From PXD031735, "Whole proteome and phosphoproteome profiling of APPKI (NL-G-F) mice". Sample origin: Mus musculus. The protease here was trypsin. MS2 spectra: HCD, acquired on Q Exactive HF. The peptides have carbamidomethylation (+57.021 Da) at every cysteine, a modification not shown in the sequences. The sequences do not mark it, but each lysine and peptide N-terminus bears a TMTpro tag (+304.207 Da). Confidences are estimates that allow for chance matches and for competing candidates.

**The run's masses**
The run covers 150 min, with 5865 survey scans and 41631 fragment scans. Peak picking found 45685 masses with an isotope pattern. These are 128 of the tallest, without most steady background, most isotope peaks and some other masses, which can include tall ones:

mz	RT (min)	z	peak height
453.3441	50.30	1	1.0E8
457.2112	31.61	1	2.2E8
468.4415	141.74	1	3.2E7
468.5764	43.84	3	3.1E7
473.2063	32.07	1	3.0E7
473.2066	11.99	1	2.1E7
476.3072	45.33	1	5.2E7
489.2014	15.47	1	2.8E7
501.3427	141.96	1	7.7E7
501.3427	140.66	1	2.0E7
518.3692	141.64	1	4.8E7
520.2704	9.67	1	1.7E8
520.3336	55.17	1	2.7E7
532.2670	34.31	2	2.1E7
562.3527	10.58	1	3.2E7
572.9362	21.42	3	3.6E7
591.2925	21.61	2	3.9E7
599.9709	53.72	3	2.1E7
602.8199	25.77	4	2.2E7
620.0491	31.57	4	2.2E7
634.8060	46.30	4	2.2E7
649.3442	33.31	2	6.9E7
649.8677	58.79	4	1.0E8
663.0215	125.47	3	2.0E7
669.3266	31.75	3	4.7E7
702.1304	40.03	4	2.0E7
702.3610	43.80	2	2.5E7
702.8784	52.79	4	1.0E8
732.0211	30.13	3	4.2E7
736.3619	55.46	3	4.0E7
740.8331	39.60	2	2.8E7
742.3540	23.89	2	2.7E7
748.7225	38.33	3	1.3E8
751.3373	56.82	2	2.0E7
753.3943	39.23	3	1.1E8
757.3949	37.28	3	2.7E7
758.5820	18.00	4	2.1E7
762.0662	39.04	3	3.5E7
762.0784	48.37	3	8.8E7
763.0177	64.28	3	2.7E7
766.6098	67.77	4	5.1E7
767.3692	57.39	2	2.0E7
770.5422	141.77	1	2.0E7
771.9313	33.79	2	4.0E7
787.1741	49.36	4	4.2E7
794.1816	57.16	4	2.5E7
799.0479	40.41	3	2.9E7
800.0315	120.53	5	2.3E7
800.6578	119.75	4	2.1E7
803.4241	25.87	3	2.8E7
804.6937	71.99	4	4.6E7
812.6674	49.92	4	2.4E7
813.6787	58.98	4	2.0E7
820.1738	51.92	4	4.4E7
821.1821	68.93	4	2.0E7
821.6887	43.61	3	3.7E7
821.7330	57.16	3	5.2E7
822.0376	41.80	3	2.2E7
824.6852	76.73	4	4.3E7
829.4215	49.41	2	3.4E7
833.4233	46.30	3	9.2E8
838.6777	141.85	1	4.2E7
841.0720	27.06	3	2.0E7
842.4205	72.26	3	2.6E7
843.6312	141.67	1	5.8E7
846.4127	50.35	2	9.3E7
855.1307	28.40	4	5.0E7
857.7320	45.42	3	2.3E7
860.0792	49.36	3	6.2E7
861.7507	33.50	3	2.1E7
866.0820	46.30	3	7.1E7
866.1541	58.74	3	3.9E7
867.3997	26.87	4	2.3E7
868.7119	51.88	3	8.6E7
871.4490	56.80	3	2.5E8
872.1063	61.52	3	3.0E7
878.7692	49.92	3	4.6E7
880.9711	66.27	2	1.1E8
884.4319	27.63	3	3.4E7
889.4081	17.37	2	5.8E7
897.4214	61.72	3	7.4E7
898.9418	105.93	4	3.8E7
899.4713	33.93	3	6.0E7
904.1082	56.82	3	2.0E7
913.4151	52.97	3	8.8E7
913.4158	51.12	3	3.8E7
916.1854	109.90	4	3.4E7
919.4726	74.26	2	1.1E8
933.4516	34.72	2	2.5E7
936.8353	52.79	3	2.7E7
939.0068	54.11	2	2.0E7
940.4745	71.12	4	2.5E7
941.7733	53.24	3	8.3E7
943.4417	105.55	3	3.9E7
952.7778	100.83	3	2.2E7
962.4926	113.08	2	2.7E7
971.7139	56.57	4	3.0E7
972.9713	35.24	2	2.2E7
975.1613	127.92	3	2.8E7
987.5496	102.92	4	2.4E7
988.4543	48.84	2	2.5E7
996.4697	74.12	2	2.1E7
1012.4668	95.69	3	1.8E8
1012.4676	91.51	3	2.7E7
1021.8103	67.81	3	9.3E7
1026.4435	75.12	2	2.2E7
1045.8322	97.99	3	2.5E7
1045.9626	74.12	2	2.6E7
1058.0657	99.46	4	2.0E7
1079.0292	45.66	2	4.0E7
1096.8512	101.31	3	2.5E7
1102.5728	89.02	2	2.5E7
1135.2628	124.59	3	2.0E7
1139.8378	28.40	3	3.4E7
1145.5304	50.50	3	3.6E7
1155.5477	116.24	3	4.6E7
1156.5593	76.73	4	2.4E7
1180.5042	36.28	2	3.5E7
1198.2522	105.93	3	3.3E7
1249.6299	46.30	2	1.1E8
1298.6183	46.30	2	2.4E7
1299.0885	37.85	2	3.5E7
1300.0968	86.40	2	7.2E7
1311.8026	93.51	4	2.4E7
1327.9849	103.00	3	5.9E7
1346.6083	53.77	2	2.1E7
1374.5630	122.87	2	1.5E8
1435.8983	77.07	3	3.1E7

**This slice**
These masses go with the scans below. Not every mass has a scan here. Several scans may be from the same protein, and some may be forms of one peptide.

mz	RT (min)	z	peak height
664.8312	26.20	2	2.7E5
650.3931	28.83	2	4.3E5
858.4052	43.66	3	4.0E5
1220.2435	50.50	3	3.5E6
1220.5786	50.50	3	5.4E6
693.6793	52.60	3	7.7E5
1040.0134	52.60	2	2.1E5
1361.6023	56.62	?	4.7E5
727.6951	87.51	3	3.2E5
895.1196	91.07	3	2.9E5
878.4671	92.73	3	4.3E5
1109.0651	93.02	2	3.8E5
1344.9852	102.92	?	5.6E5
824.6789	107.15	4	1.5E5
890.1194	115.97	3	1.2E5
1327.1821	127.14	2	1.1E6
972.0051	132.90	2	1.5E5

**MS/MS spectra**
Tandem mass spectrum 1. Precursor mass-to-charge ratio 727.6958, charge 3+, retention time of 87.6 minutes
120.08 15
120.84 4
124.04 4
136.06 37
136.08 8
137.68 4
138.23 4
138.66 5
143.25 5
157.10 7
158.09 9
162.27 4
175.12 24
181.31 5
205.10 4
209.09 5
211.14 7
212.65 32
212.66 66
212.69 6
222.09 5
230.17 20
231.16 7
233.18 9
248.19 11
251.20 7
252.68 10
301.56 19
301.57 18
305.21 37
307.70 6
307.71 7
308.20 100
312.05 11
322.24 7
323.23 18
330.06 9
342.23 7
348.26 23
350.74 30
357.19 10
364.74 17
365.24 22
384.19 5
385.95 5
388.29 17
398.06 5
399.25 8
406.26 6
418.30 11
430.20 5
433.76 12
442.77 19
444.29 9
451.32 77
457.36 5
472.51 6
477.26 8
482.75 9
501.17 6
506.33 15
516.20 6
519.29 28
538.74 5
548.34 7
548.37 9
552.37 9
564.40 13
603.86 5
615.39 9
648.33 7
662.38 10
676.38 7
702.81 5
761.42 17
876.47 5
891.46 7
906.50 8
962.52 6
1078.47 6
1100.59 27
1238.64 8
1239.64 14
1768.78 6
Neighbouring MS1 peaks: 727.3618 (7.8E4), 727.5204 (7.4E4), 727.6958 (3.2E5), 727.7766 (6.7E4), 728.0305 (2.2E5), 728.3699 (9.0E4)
Shortlist:
1. RAT[+79.9663]ISS[+79.9663]PLELEGTVSR via the M+1 peak	moderate
2. RAT[+79.9663]IS[+79.9663]SPLELEGTVSR via the M+1 peak	very low
These differ only in where the modification sits.
From: BLOC-1-related complex subunit 6 (Borcs6, Q9D6W8)
Peak annotations (best match):
* 158.09 = y1-17
* 175.12 = y1
* 231.16 = b1(2+)
* 305.21 = cleaved tag
* 308.20 = b3-98(2+)
* 357.19 = b3(2+)
* 364.74 = b4-98(2+)
* 365.24 = b4-98(2+) M+1
* 519.29 = y5
* 615.39 = b3-98
* 648.33 = y6
* 761.42 = y7
* 1100.59 = y10

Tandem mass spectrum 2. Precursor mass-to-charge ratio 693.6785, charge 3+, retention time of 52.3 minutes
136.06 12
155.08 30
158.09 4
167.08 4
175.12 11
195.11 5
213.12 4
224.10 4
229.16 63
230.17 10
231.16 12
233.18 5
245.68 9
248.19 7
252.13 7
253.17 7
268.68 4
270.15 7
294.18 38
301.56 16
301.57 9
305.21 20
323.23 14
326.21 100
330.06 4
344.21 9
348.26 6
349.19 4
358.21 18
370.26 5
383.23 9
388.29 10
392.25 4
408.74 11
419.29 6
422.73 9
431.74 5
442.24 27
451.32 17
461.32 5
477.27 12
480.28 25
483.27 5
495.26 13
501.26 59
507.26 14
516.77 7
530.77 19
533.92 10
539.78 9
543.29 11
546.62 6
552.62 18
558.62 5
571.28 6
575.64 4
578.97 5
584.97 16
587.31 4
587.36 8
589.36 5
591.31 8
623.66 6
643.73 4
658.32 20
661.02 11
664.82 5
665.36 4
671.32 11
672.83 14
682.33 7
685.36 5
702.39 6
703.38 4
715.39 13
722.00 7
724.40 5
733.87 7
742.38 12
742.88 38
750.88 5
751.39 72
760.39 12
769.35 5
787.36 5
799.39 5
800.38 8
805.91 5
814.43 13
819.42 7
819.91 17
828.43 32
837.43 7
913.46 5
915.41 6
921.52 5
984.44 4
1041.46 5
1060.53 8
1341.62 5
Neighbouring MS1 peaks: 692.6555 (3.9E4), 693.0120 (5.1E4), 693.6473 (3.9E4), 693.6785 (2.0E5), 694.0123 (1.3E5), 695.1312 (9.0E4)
Shortlist:
1. RGS[+79.9663]QESELRGDPGPPL	very high
From: calcium/calmodulin-dependent protein kinase (Camk1d, Q3UH04)
Peak annotations:
* 155.08 = int PG
* 195.11 = int PP
* 229.16 = y2
* 231.16 = b1(2+)
* 252.13 = int PGP
* 294.18 = b3-98(2+)
* 305.21 = cleaved tag
* 326.21 = y3
* 349.19 = int PGPP
* 358.21 = b4-98(2+)
* 383.23 = y4
* 422.73 = b5-98(2+)
* 442.24 = int LRGD
* 461.32 = b1
* 480.28 = y5
* 516.77 = y10-18(2+)
* 530.77 = b7-98(2+)
* 587.31 = b8-98(2+)
* 587.36 = b3-98
* 661.02 = prec-98(3+)
* 665.36 = b9-98(2+)
* 751.39 = b11-98(2+)
* 800.38 = b11(2+)
* 828.43 = b13-98(2+)
* 921.52 = y9
* 1060.53 = b7-98

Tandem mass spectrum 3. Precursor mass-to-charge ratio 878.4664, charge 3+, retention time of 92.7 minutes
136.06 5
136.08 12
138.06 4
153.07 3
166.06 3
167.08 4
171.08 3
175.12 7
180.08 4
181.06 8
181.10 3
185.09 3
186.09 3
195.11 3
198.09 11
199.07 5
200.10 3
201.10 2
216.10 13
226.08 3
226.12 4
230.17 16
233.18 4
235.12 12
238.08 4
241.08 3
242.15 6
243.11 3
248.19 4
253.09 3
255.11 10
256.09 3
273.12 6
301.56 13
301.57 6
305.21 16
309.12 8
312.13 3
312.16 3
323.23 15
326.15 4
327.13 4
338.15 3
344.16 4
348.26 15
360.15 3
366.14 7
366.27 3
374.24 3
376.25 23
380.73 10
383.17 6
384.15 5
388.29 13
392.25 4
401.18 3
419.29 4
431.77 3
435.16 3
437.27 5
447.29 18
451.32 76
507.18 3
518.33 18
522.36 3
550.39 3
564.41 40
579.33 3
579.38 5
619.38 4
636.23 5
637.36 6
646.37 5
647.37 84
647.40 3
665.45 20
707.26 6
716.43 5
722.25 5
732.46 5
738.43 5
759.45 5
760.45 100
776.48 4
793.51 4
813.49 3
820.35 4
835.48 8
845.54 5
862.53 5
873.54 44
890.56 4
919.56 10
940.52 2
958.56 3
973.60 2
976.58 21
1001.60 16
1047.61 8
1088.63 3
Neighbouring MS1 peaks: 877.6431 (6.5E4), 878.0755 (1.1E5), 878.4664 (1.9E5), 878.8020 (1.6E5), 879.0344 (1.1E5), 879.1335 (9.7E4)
Shortlist:
1. AAAELLQSQGSQAGGS[+79.9663]QTLK	very high
From: Septin-6 (Septin6, Q9R1T4)
Peak annotations:
* 186.09 = int QG
* 198.09 = int QS-18
* 200.10 = int QA
* 216.10 = int QS
* 242.15 = int LQ
* 255.11 = int SQG-18
* 273.12 = int SQG
* 305.21 = cleaved tag
* 326.15 = int QSQ-18
* 344.16 = int QSQ
* 348.26 = a1
* 360.15 = int SQGS
* 376.25 = b1
* 401.18 = int QSQG
* 419.29 = a2
* 431.77 = y5-98(2+)
* 447.29 = b2
* 451.32 = y1
* 518.33 = b3
* 564.41 = y2
* 619.38 = a4
* 647.37 = b4
* 665.45 = y3
* 732.46 = a5
* 760.45 = b5
* 776.48 = y4-17
* 793.51 = y4
* 845.54 = a6
* 862.53 = y5-98
* 873.54 = b6
* 919.56 = y6-98
* 973.60 = a7
* 976.58 = y7-98
* 1001.60 = b7
* 1047.61 = y8-98
* 1088.63 = b8

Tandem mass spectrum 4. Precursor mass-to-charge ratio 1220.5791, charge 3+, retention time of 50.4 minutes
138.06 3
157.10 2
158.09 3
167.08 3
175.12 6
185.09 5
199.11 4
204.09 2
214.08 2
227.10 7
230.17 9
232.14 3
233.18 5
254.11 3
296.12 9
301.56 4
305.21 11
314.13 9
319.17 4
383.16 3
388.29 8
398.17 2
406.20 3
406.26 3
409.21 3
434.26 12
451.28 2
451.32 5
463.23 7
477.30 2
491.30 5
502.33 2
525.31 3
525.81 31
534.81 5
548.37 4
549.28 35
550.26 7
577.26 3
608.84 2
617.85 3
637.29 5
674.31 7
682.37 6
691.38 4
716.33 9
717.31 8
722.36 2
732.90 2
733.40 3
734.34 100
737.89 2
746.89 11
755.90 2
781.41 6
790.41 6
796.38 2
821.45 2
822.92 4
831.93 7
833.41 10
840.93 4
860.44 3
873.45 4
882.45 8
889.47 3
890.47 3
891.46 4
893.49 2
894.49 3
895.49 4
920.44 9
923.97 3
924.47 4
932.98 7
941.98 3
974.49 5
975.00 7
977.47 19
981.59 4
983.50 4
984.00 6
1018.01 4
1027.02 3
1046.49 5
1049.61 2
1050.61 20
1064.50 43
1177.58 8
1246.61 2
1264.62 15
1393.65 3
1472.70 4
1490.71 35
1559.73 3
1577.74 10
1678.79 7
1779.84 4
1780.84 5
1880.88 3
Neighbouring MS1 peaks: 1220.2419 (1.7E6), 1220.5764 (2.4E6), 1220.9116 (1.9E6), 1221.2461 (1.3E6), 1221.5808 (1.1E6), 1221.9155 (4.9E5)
Shortlist:
1. EDKS[+79.9663]PSEESTTTTSPESISGSVPSSGSSGR via the M+1 peak	high
2. EDKSPS[+79.9663]EESTTTTSPESISGSVPSSGSSGR via the M+1 peak	very low
These differ only in where the modification sits.
From: UV excision repair protein RAD23 homolog A (Rad23a, P54726)
Peak annotations (best match):
* 157.10 = int PS-28
* 158.09 = y1-17
* 167.08 = int PS-18
* 175.12 = y1
* 185.09 = int PS
* 199.11 = int PE-28
* 227.10 = int PE
* 232.14 = y2
* 296.12 = int PSE-18
* 305.21 = cleaved tag
* 314.13 = int PSE
* 319.17 = y3
* 406.20 = y4
* 406.26 = a1
* 434.26 = b1
* 463.23 = y5
* 491.30 = b3(2+)
* 525.81 = b4-98(2+)
* 549.28 = b2
* 550.26 = y6
* 617.85 = b6-98(2+)
* 637.29 = y7
* 682.37 = b7-98(2+)
* 716.33 = y8-18
* 717.31 = y8-17
* 722.36 = b7-18(2+)
* 734.34 = y8
* 746.89 = b8-98(2+)
* 790.41 = b9-98(2+)
* 833.41 = y9
* 840.93 = b10-98(2+)
* 891.46 = b11-98(2+)
* 920.44 = y10
* 941.98 = b12-98(2+)
* 977.47 = y11
* 981.59 = b3
* 1046.49 = y12-18
* 1050.61 = b4-98
* 1064.50 = y12
* 1177.58 = y13
* 1246.61 = y14-18
* 1264.62 = y14
* 1393.65 = y15
* 1472.70 = y16-18
* 1490.71 = y16
* 1559.73 = y17-18
* 1577.74 = y17
* 1678.79 = y18
* 1779.84 = y19
* 1780.84 = y19 M+1
* 1880.88 = y20

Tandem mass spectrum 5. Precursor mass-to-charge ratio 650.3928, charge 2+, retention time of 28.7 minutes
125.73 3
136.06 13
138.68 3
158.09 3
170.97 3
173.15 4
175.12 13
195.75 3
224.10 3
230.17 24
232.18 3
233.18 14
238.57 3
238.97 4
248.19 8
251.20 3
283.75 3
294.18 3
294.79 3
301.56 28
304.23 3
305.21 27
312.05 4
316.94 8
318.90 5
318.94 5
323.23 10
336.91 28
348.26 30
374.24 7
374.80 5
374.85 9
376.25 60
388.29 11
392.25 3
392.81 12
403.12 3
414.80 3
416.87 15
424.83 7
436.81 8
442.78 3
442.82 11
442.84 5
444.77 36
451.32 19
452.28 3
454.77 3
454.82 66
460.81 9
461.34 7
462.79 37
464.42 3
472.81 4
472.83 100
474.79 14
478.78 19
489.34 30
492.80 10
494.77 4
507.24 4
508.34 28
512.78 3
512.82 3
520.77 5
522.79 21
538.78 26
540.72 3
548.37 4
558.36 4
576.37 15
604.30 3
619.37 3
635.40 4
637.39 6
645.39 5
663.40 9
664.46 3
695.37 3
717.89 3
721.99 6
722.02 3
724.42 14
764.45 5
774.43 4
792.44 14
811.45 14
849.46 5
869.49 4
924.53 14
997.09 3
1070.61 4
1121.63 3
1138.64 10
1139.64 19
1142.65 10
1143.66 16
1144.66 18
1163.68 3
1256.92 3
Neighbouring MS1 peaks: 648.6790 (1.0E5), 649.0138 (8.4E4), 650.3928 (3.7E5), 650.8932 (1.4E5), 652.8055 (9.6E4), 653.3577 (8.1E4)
Shortlist:
1. ALSSEGK	very high
From: Spectrin alpha chain, non-erythrocytic 1 (Sptan1, P16546)
Peak annotations:
* 305.21 = cleaved tag
* 348.26 = a1
* 376.25 = b1
* 451.32 = y1
* 461.34 = a2
* 489.34 = b2
* 508.34 = y2
* 548.37 = a3
* 558.36 = b3-18
* 576.37 = b3
* 619.37 = y3-18
* 635.40 = a4
* 637.39 = y3
* 645.39 = b4-18
* 663.40 = b4
* 724.42 = y4
* 764.45 = a5
* 774.43 = b5-18
* 792.44 = b5
* 811.45 = y5
* 849.46 = b6
* 924.53 = y6

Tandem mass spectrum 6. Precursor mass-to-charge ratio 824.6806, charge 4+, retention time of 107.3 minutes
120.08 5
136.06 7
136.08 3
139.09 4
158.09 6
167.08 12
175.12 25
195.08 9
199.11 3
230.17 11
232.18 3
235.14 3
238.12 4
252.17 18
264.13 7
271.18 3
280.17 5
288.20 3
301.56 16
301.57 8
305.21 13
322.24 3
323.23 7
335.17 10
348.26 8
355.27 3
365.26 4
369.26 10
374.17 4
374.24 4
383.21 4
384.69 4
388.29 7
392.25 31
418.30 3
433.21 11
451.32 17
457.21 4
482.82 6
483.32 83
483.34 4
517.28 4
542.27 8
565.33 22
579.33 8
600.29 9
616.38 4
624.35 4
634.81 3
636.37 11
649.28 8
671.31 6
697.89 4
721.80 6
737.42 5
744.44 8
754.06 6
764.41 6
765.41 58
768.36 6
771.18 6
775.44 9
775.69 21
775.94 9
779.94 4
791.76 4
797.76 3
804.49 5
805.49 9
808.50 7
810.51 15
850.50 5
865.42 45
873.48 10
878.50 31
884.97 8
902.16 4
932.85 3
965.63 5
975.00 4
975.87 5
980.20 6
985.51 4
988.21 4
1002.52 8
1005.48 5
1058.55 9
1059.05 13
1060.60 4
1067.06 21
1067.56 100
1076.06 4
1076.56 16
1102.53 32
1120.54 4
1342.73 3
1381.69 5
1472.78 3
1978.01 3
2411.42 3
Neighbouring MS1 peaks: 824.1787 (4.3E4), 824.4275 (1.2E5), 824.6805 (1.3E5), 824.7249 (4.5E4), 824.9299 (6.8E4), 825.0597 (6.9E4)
Shortlist:
1. KLDPAQS[+79.9663]AS[+79.9663]RENLLEEQGSIALR via the M+2 peak	high
From: Spectrin alpha chain, non-erythrocytic 1 (Sptan1, P16546)
Peak annotations:
* 158.09 = y1-17
* 175.12 = y1
* 271.18 = y2-17
* 288.20 = y2
* 305.21 = cleaved tag
* 369.26 = b1(2+)
* 483.32 = b3(2+)
* 616.38 = y6
* 744.44 = y7
* 873.48 = y8
* 965.63 = b3
* 1002.52 = y9
* 1342.73 = y12

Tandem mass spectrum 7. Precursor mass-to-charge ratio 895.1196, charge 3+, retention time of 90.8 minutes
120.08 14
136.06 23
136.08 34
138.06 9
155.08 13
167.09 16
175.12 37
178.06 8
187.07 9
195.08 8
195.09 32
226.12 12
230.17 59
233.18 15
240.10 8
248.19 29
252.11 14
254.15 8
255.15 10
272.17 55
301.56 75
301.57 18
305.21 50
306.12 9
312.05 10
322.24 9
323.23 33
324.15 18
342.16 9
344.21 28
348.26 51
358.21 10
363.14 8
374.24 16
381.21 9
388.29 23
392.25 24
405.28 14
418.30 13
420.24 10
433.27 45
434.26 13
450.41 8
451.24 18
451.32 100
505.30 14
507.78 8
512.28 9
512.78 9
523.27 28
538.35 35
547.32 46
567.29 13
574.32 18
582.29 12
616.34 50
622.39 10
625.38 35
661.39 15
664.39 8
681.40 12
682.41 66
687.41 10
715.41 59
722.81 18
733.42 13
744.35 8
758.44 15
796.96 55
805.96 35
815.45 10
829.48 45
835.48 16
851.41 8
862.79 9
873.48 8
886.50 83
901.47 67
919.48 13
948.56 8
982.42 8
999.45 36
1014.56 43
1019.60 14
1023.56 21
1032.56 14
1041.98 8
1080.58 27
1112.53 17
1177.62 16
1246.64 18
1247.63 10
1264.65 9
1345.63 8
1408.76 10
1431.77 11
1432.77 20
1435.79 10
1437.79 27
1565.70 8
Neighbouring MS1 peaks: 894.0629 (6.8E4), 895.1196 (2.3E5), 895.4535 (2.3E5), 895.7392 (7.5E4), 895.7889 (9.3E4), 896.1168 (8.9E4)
Shortlist:
1. QNS[+79.9663]VGEIYSLQGHGFGSSK	very high
From: Docking protein 6 (Dok6, Q2MHE5)
Peak annotations:
* 120.08 = immonium F
* 136.08 = immonium Y
* 167.09 = int GH-28
* 187.07 = int GE
* 195.09 = int GH
* 252.11 = int GHG
* 305.21 = cleaved tag
* 342.16 = int HGF
* 405.28 = a1
* 433.27 = b1
* 451.32 = y1
* 512.28 = y7(2+)
* 512.78 = y7(2+) M+1
* 538.35 = y2
* 547.32 = b2
* 616.34 = b3-98
* 625.38 = y3
* 664.39 = y4-18
* 682.41 = y4
* 715.41 = b4-98
* 829.48 = y5
* 886.50 = y6
* 901.47 = b6-98
* 982.42 = b6-17
* 999.45 = b6
* 1014.56 = b7-98
* 1023.56 = y7
* 1080.58 = y8
* 1112.53 = b7
* 1177.62 = b8-98
* 1264.65 = b9-98
* 1408.76 = y11

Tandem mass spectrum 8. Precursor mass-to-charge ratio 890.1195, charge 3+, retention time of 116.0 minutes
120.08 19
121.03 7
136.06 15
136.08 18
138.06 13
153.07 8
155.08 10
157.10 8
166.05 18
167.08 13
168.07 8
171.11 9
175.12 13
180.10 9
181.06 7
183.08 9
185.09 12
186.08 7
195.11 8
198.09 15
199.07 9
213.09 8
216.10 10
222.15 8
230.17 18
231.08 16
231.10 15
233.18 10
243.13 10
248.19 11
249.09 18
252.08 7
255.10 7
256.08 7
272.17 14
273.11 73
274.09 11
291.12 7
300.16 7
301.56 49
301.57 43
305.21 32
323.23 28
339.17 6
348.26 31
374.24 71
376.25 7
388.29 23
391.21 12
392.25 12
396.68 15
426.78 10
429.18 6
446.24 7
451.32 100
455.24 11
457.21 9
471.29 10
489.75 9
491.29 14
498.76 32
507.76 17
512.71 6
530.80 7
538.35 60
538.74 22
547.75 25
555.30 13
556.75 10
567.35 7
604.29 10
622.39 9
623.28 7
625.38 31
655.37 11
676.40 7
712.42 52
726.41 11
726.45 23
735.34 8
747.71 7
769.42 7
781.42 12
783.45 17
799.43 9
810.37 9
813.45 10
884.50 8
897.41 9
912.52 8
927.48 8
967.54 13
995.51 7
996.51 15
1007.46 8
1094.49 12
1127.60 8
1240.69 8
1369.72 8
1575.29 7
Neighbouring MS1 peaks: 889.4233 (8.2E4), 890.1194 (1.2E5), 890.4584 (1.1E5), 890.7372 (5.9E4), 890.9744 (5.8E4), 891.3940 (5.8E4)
Shortlist:
1. S[+79.9663]PPSGSQSLLEGIM[+15.9949]TASSSK	moderate
2. SPPS[+79.9663]GSQSLLEGIM[+15.9949]TASSSK	very low
These differ only in where the modification sits.
From: 182 kDa tankyrase-1-binding protein (Tnks1bp1, P58871)
Peak annotations (best match):
* 300.16 = int LEG
* 305.21 = cleaved tag
* 339.17 = int PPSG
* 451.32 = y1
* 471.29 = b2-98
* 507.76 = y7-17(2+)
* 538.35 = y2
* 625.38 = y3
* 655.37 = b4-98
* 712.42 = y4
* 735.34 = b4-18
* 783.45 = y5
* 799.43 = b6-98
* 810.37 = b5
* 813.45 = y13-18(2+)
* 884.50 = y6
* 897.41 = b6
* 927.48 = b7-98
* 967.54 = y7-64
* 1007.46 = b7-18
* 1094.49 = b8-18
* 1127.60 = b9-98
* 1240.69 = b10-98
* 1369.72 = b11-98

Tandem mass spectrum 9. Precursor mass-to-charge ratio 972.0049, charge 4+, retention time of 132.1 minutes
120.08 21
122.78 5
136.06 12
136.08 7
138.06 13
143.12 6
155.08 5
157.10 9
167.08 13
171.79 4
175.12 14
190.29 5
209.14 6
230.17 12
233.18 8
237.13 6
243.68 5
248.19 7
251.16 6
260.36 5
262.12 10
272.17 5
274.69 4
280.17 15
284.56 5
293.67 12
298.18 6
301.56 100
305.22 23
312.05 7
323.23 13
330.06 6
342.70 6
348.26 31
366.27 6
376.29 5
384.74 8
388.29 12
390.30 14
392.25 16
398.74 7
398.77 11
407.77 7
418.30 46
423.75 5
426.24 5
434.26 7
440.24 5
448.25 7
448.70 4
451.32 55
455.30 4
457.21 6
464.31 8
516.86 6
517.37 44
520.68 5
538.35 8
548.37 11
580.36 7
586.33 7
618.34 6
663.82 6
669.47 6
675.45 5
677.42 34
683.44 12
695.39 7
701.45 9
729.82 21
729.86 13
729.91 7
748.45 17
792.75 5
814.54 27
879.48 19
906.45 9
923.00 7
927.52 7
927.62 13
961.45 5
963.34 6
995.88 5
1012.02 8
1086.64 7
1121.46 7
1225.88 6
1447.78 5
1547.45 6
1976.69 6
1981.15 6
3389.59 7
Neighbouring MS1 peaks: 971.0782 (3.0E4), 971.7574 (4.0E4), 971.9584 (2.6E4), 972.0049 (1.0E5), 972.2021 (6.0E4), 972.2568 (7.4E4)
Shortlist:
1. IVPSLLFNLQHVEEAESRS[+79.9663]PS[+79.9663]PLQAPEK via the M+1 peak	low
2. IVPSLLFNLQHVEEAES[+79.9663]RS[+79.9663]PSPLQAPEK via the M+1 peak	very low
3. IVPSLLFNLQHVEEAES[+79.9663]RSPS[+79.9663]PLQAPEK via the M+1 peak	very low
These differ only in where the modification sits.
From: Protein EFR3 homolog B (Efr3b, Q6ZQ18)
Peak annotations (best match):
* 120.08 = immonium F
* 280.17 = int PSL-18
* 298.18 = int PSL
* 305.22 = cleaved tag
* 390.30 = a1
* 418.30 = b1
* 451.32 = y1
* 517.37 = b2
* 580.36 = y2
* 677.42 = y3
* 683.44 = b4-18
* 701.45 = b4
* 748.45 = y4
* 814.54 = b5
* 927.62 = b6
* 1086.64 = y7

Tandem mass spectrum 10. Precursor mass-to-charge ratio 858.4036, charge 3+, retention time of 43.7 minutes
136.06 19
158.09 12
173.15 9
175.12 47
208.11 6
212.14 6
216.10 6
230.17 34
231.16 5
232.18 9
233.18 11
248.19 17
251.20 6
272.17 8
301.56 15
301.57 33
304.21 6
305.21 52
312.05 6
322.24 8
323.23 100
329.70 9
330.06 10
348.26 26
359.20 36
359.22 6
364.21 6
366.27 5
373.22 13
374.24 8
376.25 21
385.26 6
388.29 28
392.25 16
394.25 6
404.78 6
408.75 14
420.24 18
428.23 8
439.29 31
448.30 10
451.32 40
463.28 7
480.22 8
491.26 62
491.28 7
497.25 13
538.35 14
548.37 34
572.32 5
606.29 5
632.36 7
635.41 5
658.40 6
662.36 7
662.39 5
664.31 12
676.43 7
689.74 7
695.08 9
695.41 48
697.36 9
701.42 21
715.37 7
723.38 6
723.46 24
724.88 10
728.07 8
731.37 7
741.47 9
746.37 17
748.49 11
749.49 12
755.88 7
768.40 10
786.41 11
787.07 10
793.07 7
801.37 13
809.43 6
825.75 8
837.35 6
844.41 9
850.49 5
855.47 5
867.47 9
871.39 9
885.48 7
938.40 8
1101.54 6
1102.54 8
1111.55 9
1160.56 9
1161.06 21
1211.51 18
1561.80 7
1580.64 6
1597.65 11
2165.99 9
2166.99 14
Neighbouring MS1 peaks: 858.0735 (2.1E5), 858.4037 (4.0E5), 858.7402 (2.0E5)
Shortlist:
1. AKS[+79.9663]PSSDSWTCADASTGR via the M+1 peak	high
From: ADP-ribosylation factor GTPase-activating protein 1 (Arfgap1, Q9EPJ9)
Peak annotations:
* 158.09 = y1-17
* 175.12 = y1
* 305.21 = cleaved tag
* 348.26 = a1
* 376.25 = b1
* 404.78 = b2(2+)
* 439.29 = b3-98(2+)
* 491.26 = y5
* 606.29 = y6
* 632.36 = b7-98(2+)
* 837.35 = y8
* 938.40 = y9
* 1211.51 = y11
* 1580.64 = y15-17
* 1597.65 = y15

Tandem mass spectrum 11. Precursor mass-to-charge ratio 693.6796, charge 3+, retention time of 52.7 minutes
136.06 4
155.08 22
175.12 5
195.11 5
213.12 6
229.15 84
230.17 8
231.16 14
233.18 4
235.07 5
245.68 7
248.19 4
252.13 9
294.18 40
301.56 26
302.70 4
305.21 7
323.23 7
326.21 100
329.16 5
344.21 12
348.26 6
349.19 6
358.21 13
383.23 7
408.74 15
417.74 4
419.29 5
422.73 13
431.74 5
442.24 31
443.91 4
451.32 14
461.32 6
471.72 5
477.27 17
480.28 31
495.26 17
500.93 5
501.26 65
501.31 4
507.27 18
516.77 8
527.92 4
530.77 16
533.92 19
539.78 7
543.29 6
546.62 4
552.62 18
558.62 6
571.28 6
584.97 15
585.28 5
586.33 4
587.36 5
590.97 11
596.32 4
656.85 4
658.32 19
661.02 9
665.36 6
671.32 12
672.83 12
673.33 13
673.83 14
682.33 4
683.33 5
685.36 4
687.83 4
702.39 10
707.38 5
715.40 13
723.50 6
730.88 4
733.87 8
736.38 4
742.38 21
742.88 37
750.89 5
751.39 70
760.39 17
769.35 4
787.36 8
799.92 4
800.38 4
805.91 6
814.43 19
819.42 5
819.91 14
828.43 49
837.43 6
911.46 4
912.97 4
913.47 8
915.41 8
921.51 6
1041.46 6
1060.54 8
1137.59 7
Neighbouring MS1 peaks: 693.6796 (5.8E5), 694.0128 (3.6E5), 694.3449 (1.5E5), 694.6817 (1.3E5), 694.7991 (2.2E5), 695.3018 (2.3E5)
The same precursor as scan 2 and at about the same time. Shared peaks include scan 2's b1, b1(2+), b11(2+), y2, y3, y4, y5 and y9.
Shortlist:
1. RGS[+79.9663]QESELRGDPGPPL	very high
From: calcium/calmodulin-dependent protein kinase (Camk1d, Q3UH04)
Peak annotations:
* 155.08 = int PG
* 195.11 = int PP
* 229.15 = y2
* 231.16 = b1(2+)
* 252.13 = int PGP
* 294.18 = b3-98(2+)
* 305.21 = cleaved tag
* 326.21 = y3
* 329.16 = int RGD
* 349.19 = int PGPP
* 358.21 = b4-98(2+)
* 383.23 = y4
* 422.73 = b5-98(2+)
* 442.24 = int LRGD
* 461.32 = b1
* 471.72 = b5(2+)
* 480.28 = y5
* 501.31 = b2-17
* 516.77 = y10-18(2+)
* 530.77 = b7-98(2+)
* 587.36 = b3-98
* 661.02 = prec-98(3+)
* 665.36 = b9-98(2+)
* 751.39 = b11-98(2+)
* 799.92 = b12-98(2+)
* 800.38 = b11(2+)
* 828.43 = b13-98(2+)
* 921.51 = y9
* 1060.54 = b7-98
* 1137.59 = y11

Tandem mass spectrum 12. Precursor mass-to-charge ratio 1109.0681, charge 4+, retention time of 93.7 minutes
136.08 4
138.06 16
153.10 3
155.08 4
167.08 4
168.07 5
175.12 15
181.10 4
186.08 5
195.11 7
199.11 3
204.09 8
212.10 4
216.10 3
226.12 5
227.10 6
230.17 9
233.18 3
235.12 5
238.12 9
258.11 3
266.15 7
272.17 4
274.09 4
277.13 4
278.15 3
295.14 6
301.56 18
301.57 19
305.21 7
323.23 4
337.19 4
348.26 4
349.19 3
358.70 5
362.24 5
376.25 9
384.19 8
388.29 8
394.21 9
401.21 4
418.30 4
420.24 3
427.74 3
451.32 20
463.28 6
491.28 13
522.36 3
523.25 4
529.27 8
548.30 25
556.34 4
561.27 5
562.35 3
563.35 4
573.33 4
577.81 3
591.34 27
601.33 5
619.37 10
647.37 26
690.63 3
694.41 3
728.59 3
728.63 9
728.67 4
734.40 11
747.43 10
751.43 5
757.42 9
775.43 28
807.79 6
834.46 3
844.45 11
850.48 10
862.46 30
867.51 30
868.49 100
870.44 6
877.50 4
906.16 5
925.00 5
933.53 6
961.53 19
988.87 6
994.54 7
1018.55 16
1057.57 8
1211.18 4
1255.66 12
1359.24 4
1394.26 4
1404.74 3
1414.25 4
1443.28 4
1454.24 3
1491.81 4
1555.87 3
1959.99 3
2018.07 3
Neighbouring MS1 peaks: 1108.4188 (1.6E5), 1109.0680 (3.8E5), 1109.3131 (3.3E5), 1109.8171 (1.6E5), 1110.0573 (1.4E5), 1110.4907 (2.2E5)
Shortlist:
1. GEGVSQVGPGTPPAPES[+79.9663]PRKPIS[+79.9663]GVQGNDPGISLPQ[+0.9840]R via the M+1 peak	high
From: 182 kDa tankyrase-1-binding protein (Tnks1bp1, P58871)
Peak annotations:
* 175.12 = y1
* 212.10 = int GPG
* 266.15 = int PPA
* 305.21 = cleaved tag
* 362.24 = b1
* 384.19 = y3-17
* 401.21 = y3
* 463.28 = a2
* 491.28 = b2
* 548.30 = b3
* 601.33 = y5
* 619.37 = a4
* 647.37 = b4
* 734.40 = b5
* 834.46 = a6
* 844.45 = b6-18
* 850.48 = y8-18
* 862.46 = b6
* 868.49 = y8
* 933.53 = a7
* 961.53 = b7
* 1018.55 = b8
* 1255.66 = b11-18
* 1414.25 = b22(2+)

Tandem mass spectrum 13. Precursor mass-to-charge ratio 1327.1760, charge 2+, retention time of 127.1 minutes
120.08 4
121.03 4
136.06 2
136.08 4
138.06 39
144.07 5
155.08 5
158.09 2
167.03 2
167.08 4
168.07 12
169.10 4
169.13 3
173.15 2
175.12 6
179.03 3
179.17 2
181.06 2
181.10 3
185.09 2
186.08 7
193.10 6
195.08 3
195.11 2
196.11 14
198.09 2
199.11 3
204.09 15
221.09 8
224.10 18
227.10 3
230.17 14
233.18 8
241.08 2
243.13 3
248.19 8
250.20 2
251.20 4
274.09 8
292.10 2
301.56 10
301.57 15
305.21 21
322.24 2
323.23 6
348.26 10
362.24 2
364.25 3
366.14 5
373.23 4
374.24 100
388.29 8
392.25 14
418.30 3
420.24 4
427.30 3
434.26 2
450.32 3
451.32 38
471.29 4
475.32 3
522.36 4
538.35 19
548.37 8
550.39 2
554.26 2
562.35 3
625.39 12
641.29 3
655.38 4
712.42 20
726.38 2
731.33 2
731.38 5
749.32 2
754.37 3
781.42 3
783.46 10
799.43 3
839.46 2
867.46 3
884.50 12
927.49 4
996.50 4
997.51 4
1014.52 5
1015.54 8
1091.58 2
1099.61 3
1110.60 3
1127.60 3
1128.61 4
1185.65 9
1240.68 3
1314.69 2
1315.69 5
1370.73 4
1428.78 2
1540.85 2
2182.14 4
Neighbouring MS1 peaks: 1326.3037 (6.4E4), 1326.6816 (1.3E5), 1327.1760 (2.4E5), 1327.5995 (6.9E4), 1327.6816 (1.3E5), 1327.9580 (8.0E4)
Shortlist:
1. S[+79.9663]PPSGSQSLLEGIMTASSSK via the M+1 peak	very low
2. SPPSGS[+79.9663]QSLLEGIMTASSSK via the M+1 peak	very low
3. SPPSGSQS[+79.9663]LLEGIMTASSSK via the M+1 peak	very low
4. SPPS[+79.9663]GSQSLLEGIMTASSSK via the M+1 peak	very low
These differ only in where the modification sits.
From: 182 kDa tankyrase-1-binding protein (Tnks1bp1, P58871)
Peak annotations (best match):
* 305.21 = cleaved tag
* 451.32 = y1
* 471.29 = b2-98
* 538.35 = y2
* 554.26 = int PPSGSQ
* 625.39 = y3
* 655.38 = b4-98
* 712.42 = y4
* 783.46 = y5
* 799.43 = b6-98
* 884.50 = y6
* 927.49 = b7-98
* 1014.52 = b8-98
* 1015.54 = y7
* 1127.60 = b9-98
* 1128.61 = b9-98 M+1
* 1185.65 = y9
* 1240.68 = b10-98
* 1314.69 = y10
* 1315.69 = y10 M+1
* 1540.85 = y12

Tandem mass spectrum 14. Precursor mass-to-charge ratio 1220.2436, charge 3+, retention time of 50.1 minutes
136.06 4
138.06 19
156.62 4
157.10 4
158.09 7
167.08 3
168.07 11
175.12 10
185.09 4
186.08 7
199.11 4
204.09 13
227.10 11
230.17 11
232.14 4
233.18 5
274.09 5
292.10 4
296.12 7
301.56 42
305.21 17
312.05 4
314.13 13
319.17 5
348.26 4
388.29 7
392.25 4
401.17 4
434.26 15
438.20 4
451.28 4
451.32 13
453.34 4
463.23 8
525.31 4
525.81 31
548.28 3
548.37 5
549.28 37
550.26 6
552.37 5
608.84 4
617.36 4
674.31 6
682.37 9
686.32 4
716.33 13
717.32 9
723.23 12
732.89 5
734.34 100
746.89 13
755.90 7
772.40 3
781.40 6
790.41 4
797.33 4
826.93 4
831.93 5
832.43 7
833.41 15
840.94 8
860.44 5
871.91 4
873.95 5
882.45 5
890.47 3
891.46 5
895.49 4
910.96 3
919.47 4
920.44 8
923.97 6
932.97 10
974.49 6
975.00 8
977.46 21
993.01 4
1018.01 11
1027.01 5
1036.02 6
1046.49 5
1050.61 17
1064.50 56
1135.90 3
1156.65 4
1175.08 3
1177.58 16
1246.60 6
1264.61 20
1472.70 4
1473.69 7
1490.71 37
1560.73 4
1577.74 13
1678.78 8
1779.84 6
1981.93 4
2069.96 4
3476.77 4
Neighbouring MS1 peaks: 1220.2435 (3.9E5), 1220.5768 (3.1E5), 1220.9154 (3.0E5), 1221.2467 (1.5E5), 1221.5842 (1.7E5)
Shortlist:
1. EDKS[+79.9663]PSEESTTTTSPESISGSVPSSGSSGR	very high
From: UV excision repair protein RAD23 homolog A (Rad23a, P54726)
Peak annotations:
* 157.10 = int PS-28
* 158.09 = y1-17
* 167.08 = int PS-18
* 175.12 = y1
* 185.09 = int PS
* 199.11 = int PE-28
* 227.10 = int PE
* 232.14 = y2
* 296.12 = int PSE-18
* 305.21 = cleaved tag
* 314.13 = int PSE
* 319.17 = y3
* 401.17 = int SPES
* 434.26 = b1
* 463.23 = y5
* 525.81 = b4-98(2+)
* 549.28 = b2
* 550.26 = y6
* 682.37 = b7-98(2+)
* 716.33 = y8-18
* 717.32 = y8-17
* 734.34 = y8
* 746.89 = b8-98(2+)
* 790.41 = b9-98(2+)
* 833.41 = y9
* 840.94 = b10-98(2+)
* 891.46 = b11-98(2+)
* 920.44 = y10
* 977.46 = y11
* 1036.02 = b14-98(2+)
* 1046.49 = y12-18
* 1050.61 = b4-98
* 1064.50 = y12
* 1177.58 = y13
* 1246.60 = y14-18
* 1264.61 = y14
* 1472.70 = y16-18
* 1473.69 = y16-17
* 1490.71 = y16
* 1560.73 = y17-17
* 1577.74 = y17
* 1678.78 = y18
* 1779.84 = y19
* 1981.93 = y21

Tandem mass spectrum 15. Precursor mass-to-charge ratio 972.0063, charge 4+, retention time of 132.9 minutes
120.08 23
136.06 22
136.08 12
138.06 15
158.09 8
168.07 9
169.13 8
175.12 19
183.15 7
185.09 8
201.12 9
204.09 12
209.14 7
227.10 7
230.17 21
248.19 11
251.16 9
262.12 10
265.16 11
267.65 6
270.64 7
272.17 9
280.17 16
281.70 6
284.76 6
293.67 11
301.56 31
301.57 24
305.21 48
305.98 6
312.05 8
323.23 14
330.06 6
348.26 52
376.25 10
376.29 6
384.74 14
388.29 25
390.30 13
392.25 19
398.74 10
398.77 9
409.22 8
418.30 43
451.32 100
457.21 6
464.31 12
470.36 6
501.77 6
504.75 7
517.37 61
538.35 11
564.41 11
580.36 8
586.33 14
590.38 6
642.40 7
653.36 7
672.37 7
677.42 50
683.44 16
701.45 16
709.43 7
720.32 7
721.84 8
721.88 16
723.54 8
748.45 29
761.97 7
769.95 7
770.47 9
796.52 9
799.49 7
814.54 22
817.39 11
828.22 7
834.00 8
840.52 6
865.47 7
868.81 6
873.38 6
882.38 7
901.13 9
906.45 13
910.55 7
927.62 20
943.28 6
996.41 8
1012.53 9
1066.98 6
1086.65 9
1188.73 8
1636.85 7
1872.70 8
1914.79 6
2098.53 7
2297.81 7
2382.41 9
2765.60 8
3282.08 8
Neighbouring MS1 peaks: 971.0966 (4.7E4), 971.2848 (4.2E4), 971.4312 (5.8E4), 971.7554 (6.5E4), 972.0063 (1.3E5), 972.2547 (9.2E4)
Shortlist:
1. IVPSLLFNLQHVEEAESRS[+79.9663]PS[+79.9663]PLQAPEK via the M+1 peak	low
2. IVPSLLFNLQHVEEAES[+79.9663]RS[+79.9663]PSPLQAPEK via the M+1 peak	very low
3. IVPSLLFNLQHVEEAES[+79.9663]RSPS[+79.9663]PLQAPEK via the M+1 peak	very low
These differ only in where the modification sits.
From: Protein EFR3 homolog B (Efr3b, Q6ZQ18)
Peak annotations (best match):
* 120.08 = immonium F
* 305.21 = cleaved tag
* 390.30 = a1
* 418.30 = b1
* 451.32 = y1
* 517.37 = b2
* 580.36 = y2
* 672.37 = int PSLLFN
* 677.42 = y3
* 683.44 = b4-18
* 701.45 = b4
* 748.45 = y4
* 796.52 = b5-18
* 814.54 = b5
* 927.62 = b6
* 1086.65 = y7
* 1188.73 = b8

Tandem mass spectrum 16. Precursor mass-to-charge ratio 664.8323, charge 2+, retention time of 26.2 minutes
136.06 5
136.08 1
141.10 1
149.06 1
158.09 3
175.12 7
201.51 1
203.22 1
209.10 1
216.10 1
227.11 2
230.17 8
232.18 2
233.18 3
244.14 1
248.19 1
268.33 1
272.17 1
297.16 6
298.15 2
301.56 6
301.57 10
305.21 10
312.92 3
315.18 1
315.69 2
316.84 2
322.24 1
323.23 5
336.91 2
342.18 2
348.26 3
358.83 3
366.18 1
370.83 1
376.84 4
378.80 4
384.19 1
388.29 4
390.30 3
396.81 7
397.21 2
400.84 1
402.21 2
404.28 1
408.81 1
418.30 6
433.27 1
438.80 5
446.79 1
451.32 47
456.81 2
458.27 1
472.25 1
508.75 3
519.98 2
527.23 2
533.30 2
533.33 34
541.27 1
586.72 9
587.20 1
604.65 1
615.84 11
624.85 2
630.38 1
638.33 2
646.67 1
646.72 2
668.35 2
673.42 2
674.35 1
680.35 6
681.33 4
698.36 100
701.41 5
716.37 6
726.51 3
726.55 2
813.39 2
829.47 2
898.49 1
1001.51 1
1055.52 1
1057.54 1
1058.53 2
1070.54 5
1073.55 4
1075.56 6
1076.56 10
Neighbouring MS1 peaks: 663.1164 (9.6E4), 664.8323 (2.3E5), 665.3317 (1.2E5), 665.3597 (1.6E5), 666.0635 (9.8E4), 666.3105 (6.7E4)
Shortlist:
1. LDPAQS[+79.9663]ASR	low
2. LDPAQSAS[+79.9663]R	very low
These differ only in where the modification sits.
From: Spectrin alpha chain, non-erythrocytic 1 (Sptan1, P16546)
Peak annotations (best match):
* 158.09 = y1-17
* 175.12 = y1
* 244.14 = y2-18
* 297.16 = int PAQ
* 305.21 = cleaved tag
* 315.18 = y3-18
* 390.30 = a1
* 402.21 = y4-98
* 418.30 = b1
* 533.33 = b2
* 615.84 = prec-98(2+)
* 630.38 = b3
* 673.42 = a4
* 698.36 = y7-98
* 701.41 = b4
* 813.39 = y8-98
* 829.47 = b5
* 898.49 = b6-98

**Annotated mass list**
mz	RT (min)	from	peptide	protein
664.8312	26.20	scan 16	LDPAQS[+79.9663]ASR (site uncertain)	Sptan1
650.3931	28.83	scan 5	ALSSEGK	Sptan1
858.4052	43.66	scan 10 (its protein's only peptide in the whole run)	AKS[+79.9663]PSSDSWTCADASTGR via the M+1 peak	Arfgap1 (rests on one peptide)
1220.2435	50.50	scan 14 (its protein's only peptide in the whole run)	EDKS[+79.9663]PSEESTTTTSPESISGSVPSSGSSGR	Rad23a (rests on one peptide)
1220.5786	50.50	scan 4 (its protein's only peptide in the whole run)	EDKS[+79.9663]PSEESTTTTSPESISGSVPSSGSSGR via the M+1 peak (site uncertain)	Rad23a (rests on one peptide)
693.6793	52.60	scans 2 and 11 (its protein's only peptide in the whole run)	RGS[+79.9663]QESELRGDPGPPL	Camk1d (rests on one peptide)
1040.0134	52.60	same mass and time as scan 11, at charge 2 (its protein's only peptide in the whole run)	RGS[+79.9663]QESELRGDPGPPL	Camk1d (rests on one peptide)
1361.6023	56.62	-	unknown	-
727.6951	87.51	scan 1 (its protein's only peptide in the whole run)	RAT[+79.9663]ISS[+79.9663]PLELEGTVSR via the M+1 peak (site uncertain)	Borcs6 (rests on one peptide)
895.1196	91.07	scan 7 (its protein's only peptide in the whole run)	QNS[+79.9663]VGEIYSLQGHGFGSSK	Dok6 (rests on one peptide)
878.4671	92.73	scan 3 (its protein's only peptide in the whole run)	AAAELLQSQGSQAGGS[+79.9663]QTLK	Septin6 (rests on one peptide)
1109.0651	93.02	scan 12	GEGVSQVGPGTPPAPES[+79.9663]PRKPIS[+79.9663]GVQGNDPGISLPQ[+0.9840]R via the M+1 peak	Tnks1bp1
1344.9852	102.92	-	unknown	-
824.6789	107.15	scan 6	KLDPAQS[+79.9663]AS[+79.9663]RENLLEEQGSIALR via the M+2 peak	Sptan1
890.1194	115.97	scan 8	S[+79.9663]PPSGSQSLLEGIM[+15.9949]TASSSK (site uncertain)	Tnks1bp1
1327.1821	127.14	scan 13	S[+79.9663]PPSGSQSLLEGIMTASSSK via the M+1 peak (site uncertain)	Tnks1bp1
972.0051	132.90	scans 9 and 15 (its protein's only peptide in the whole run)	IVPSLLFNLQHVEEAESRS[+79.9663]PS[+79.9663]PLQAPEK via the M+1 peak (site uncertain)	Efr3b (rests on one peptide)

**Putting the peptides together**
- Scans 5, 6 and 16: 3 peptides of Spectrin alpha chain, non-erythrocytic 1 (Sptan1, P16546). These scans cover residues 1023-1045 and 2415-2421 of its 2472 residues.
- Scans 8, 12 and 13: 2 peptides of 182 kDa tankyrase-1-binding protein (Tnks1bp1, P58871). These scans cover residues 523-559 and 1437-1456 of its 1720 residues.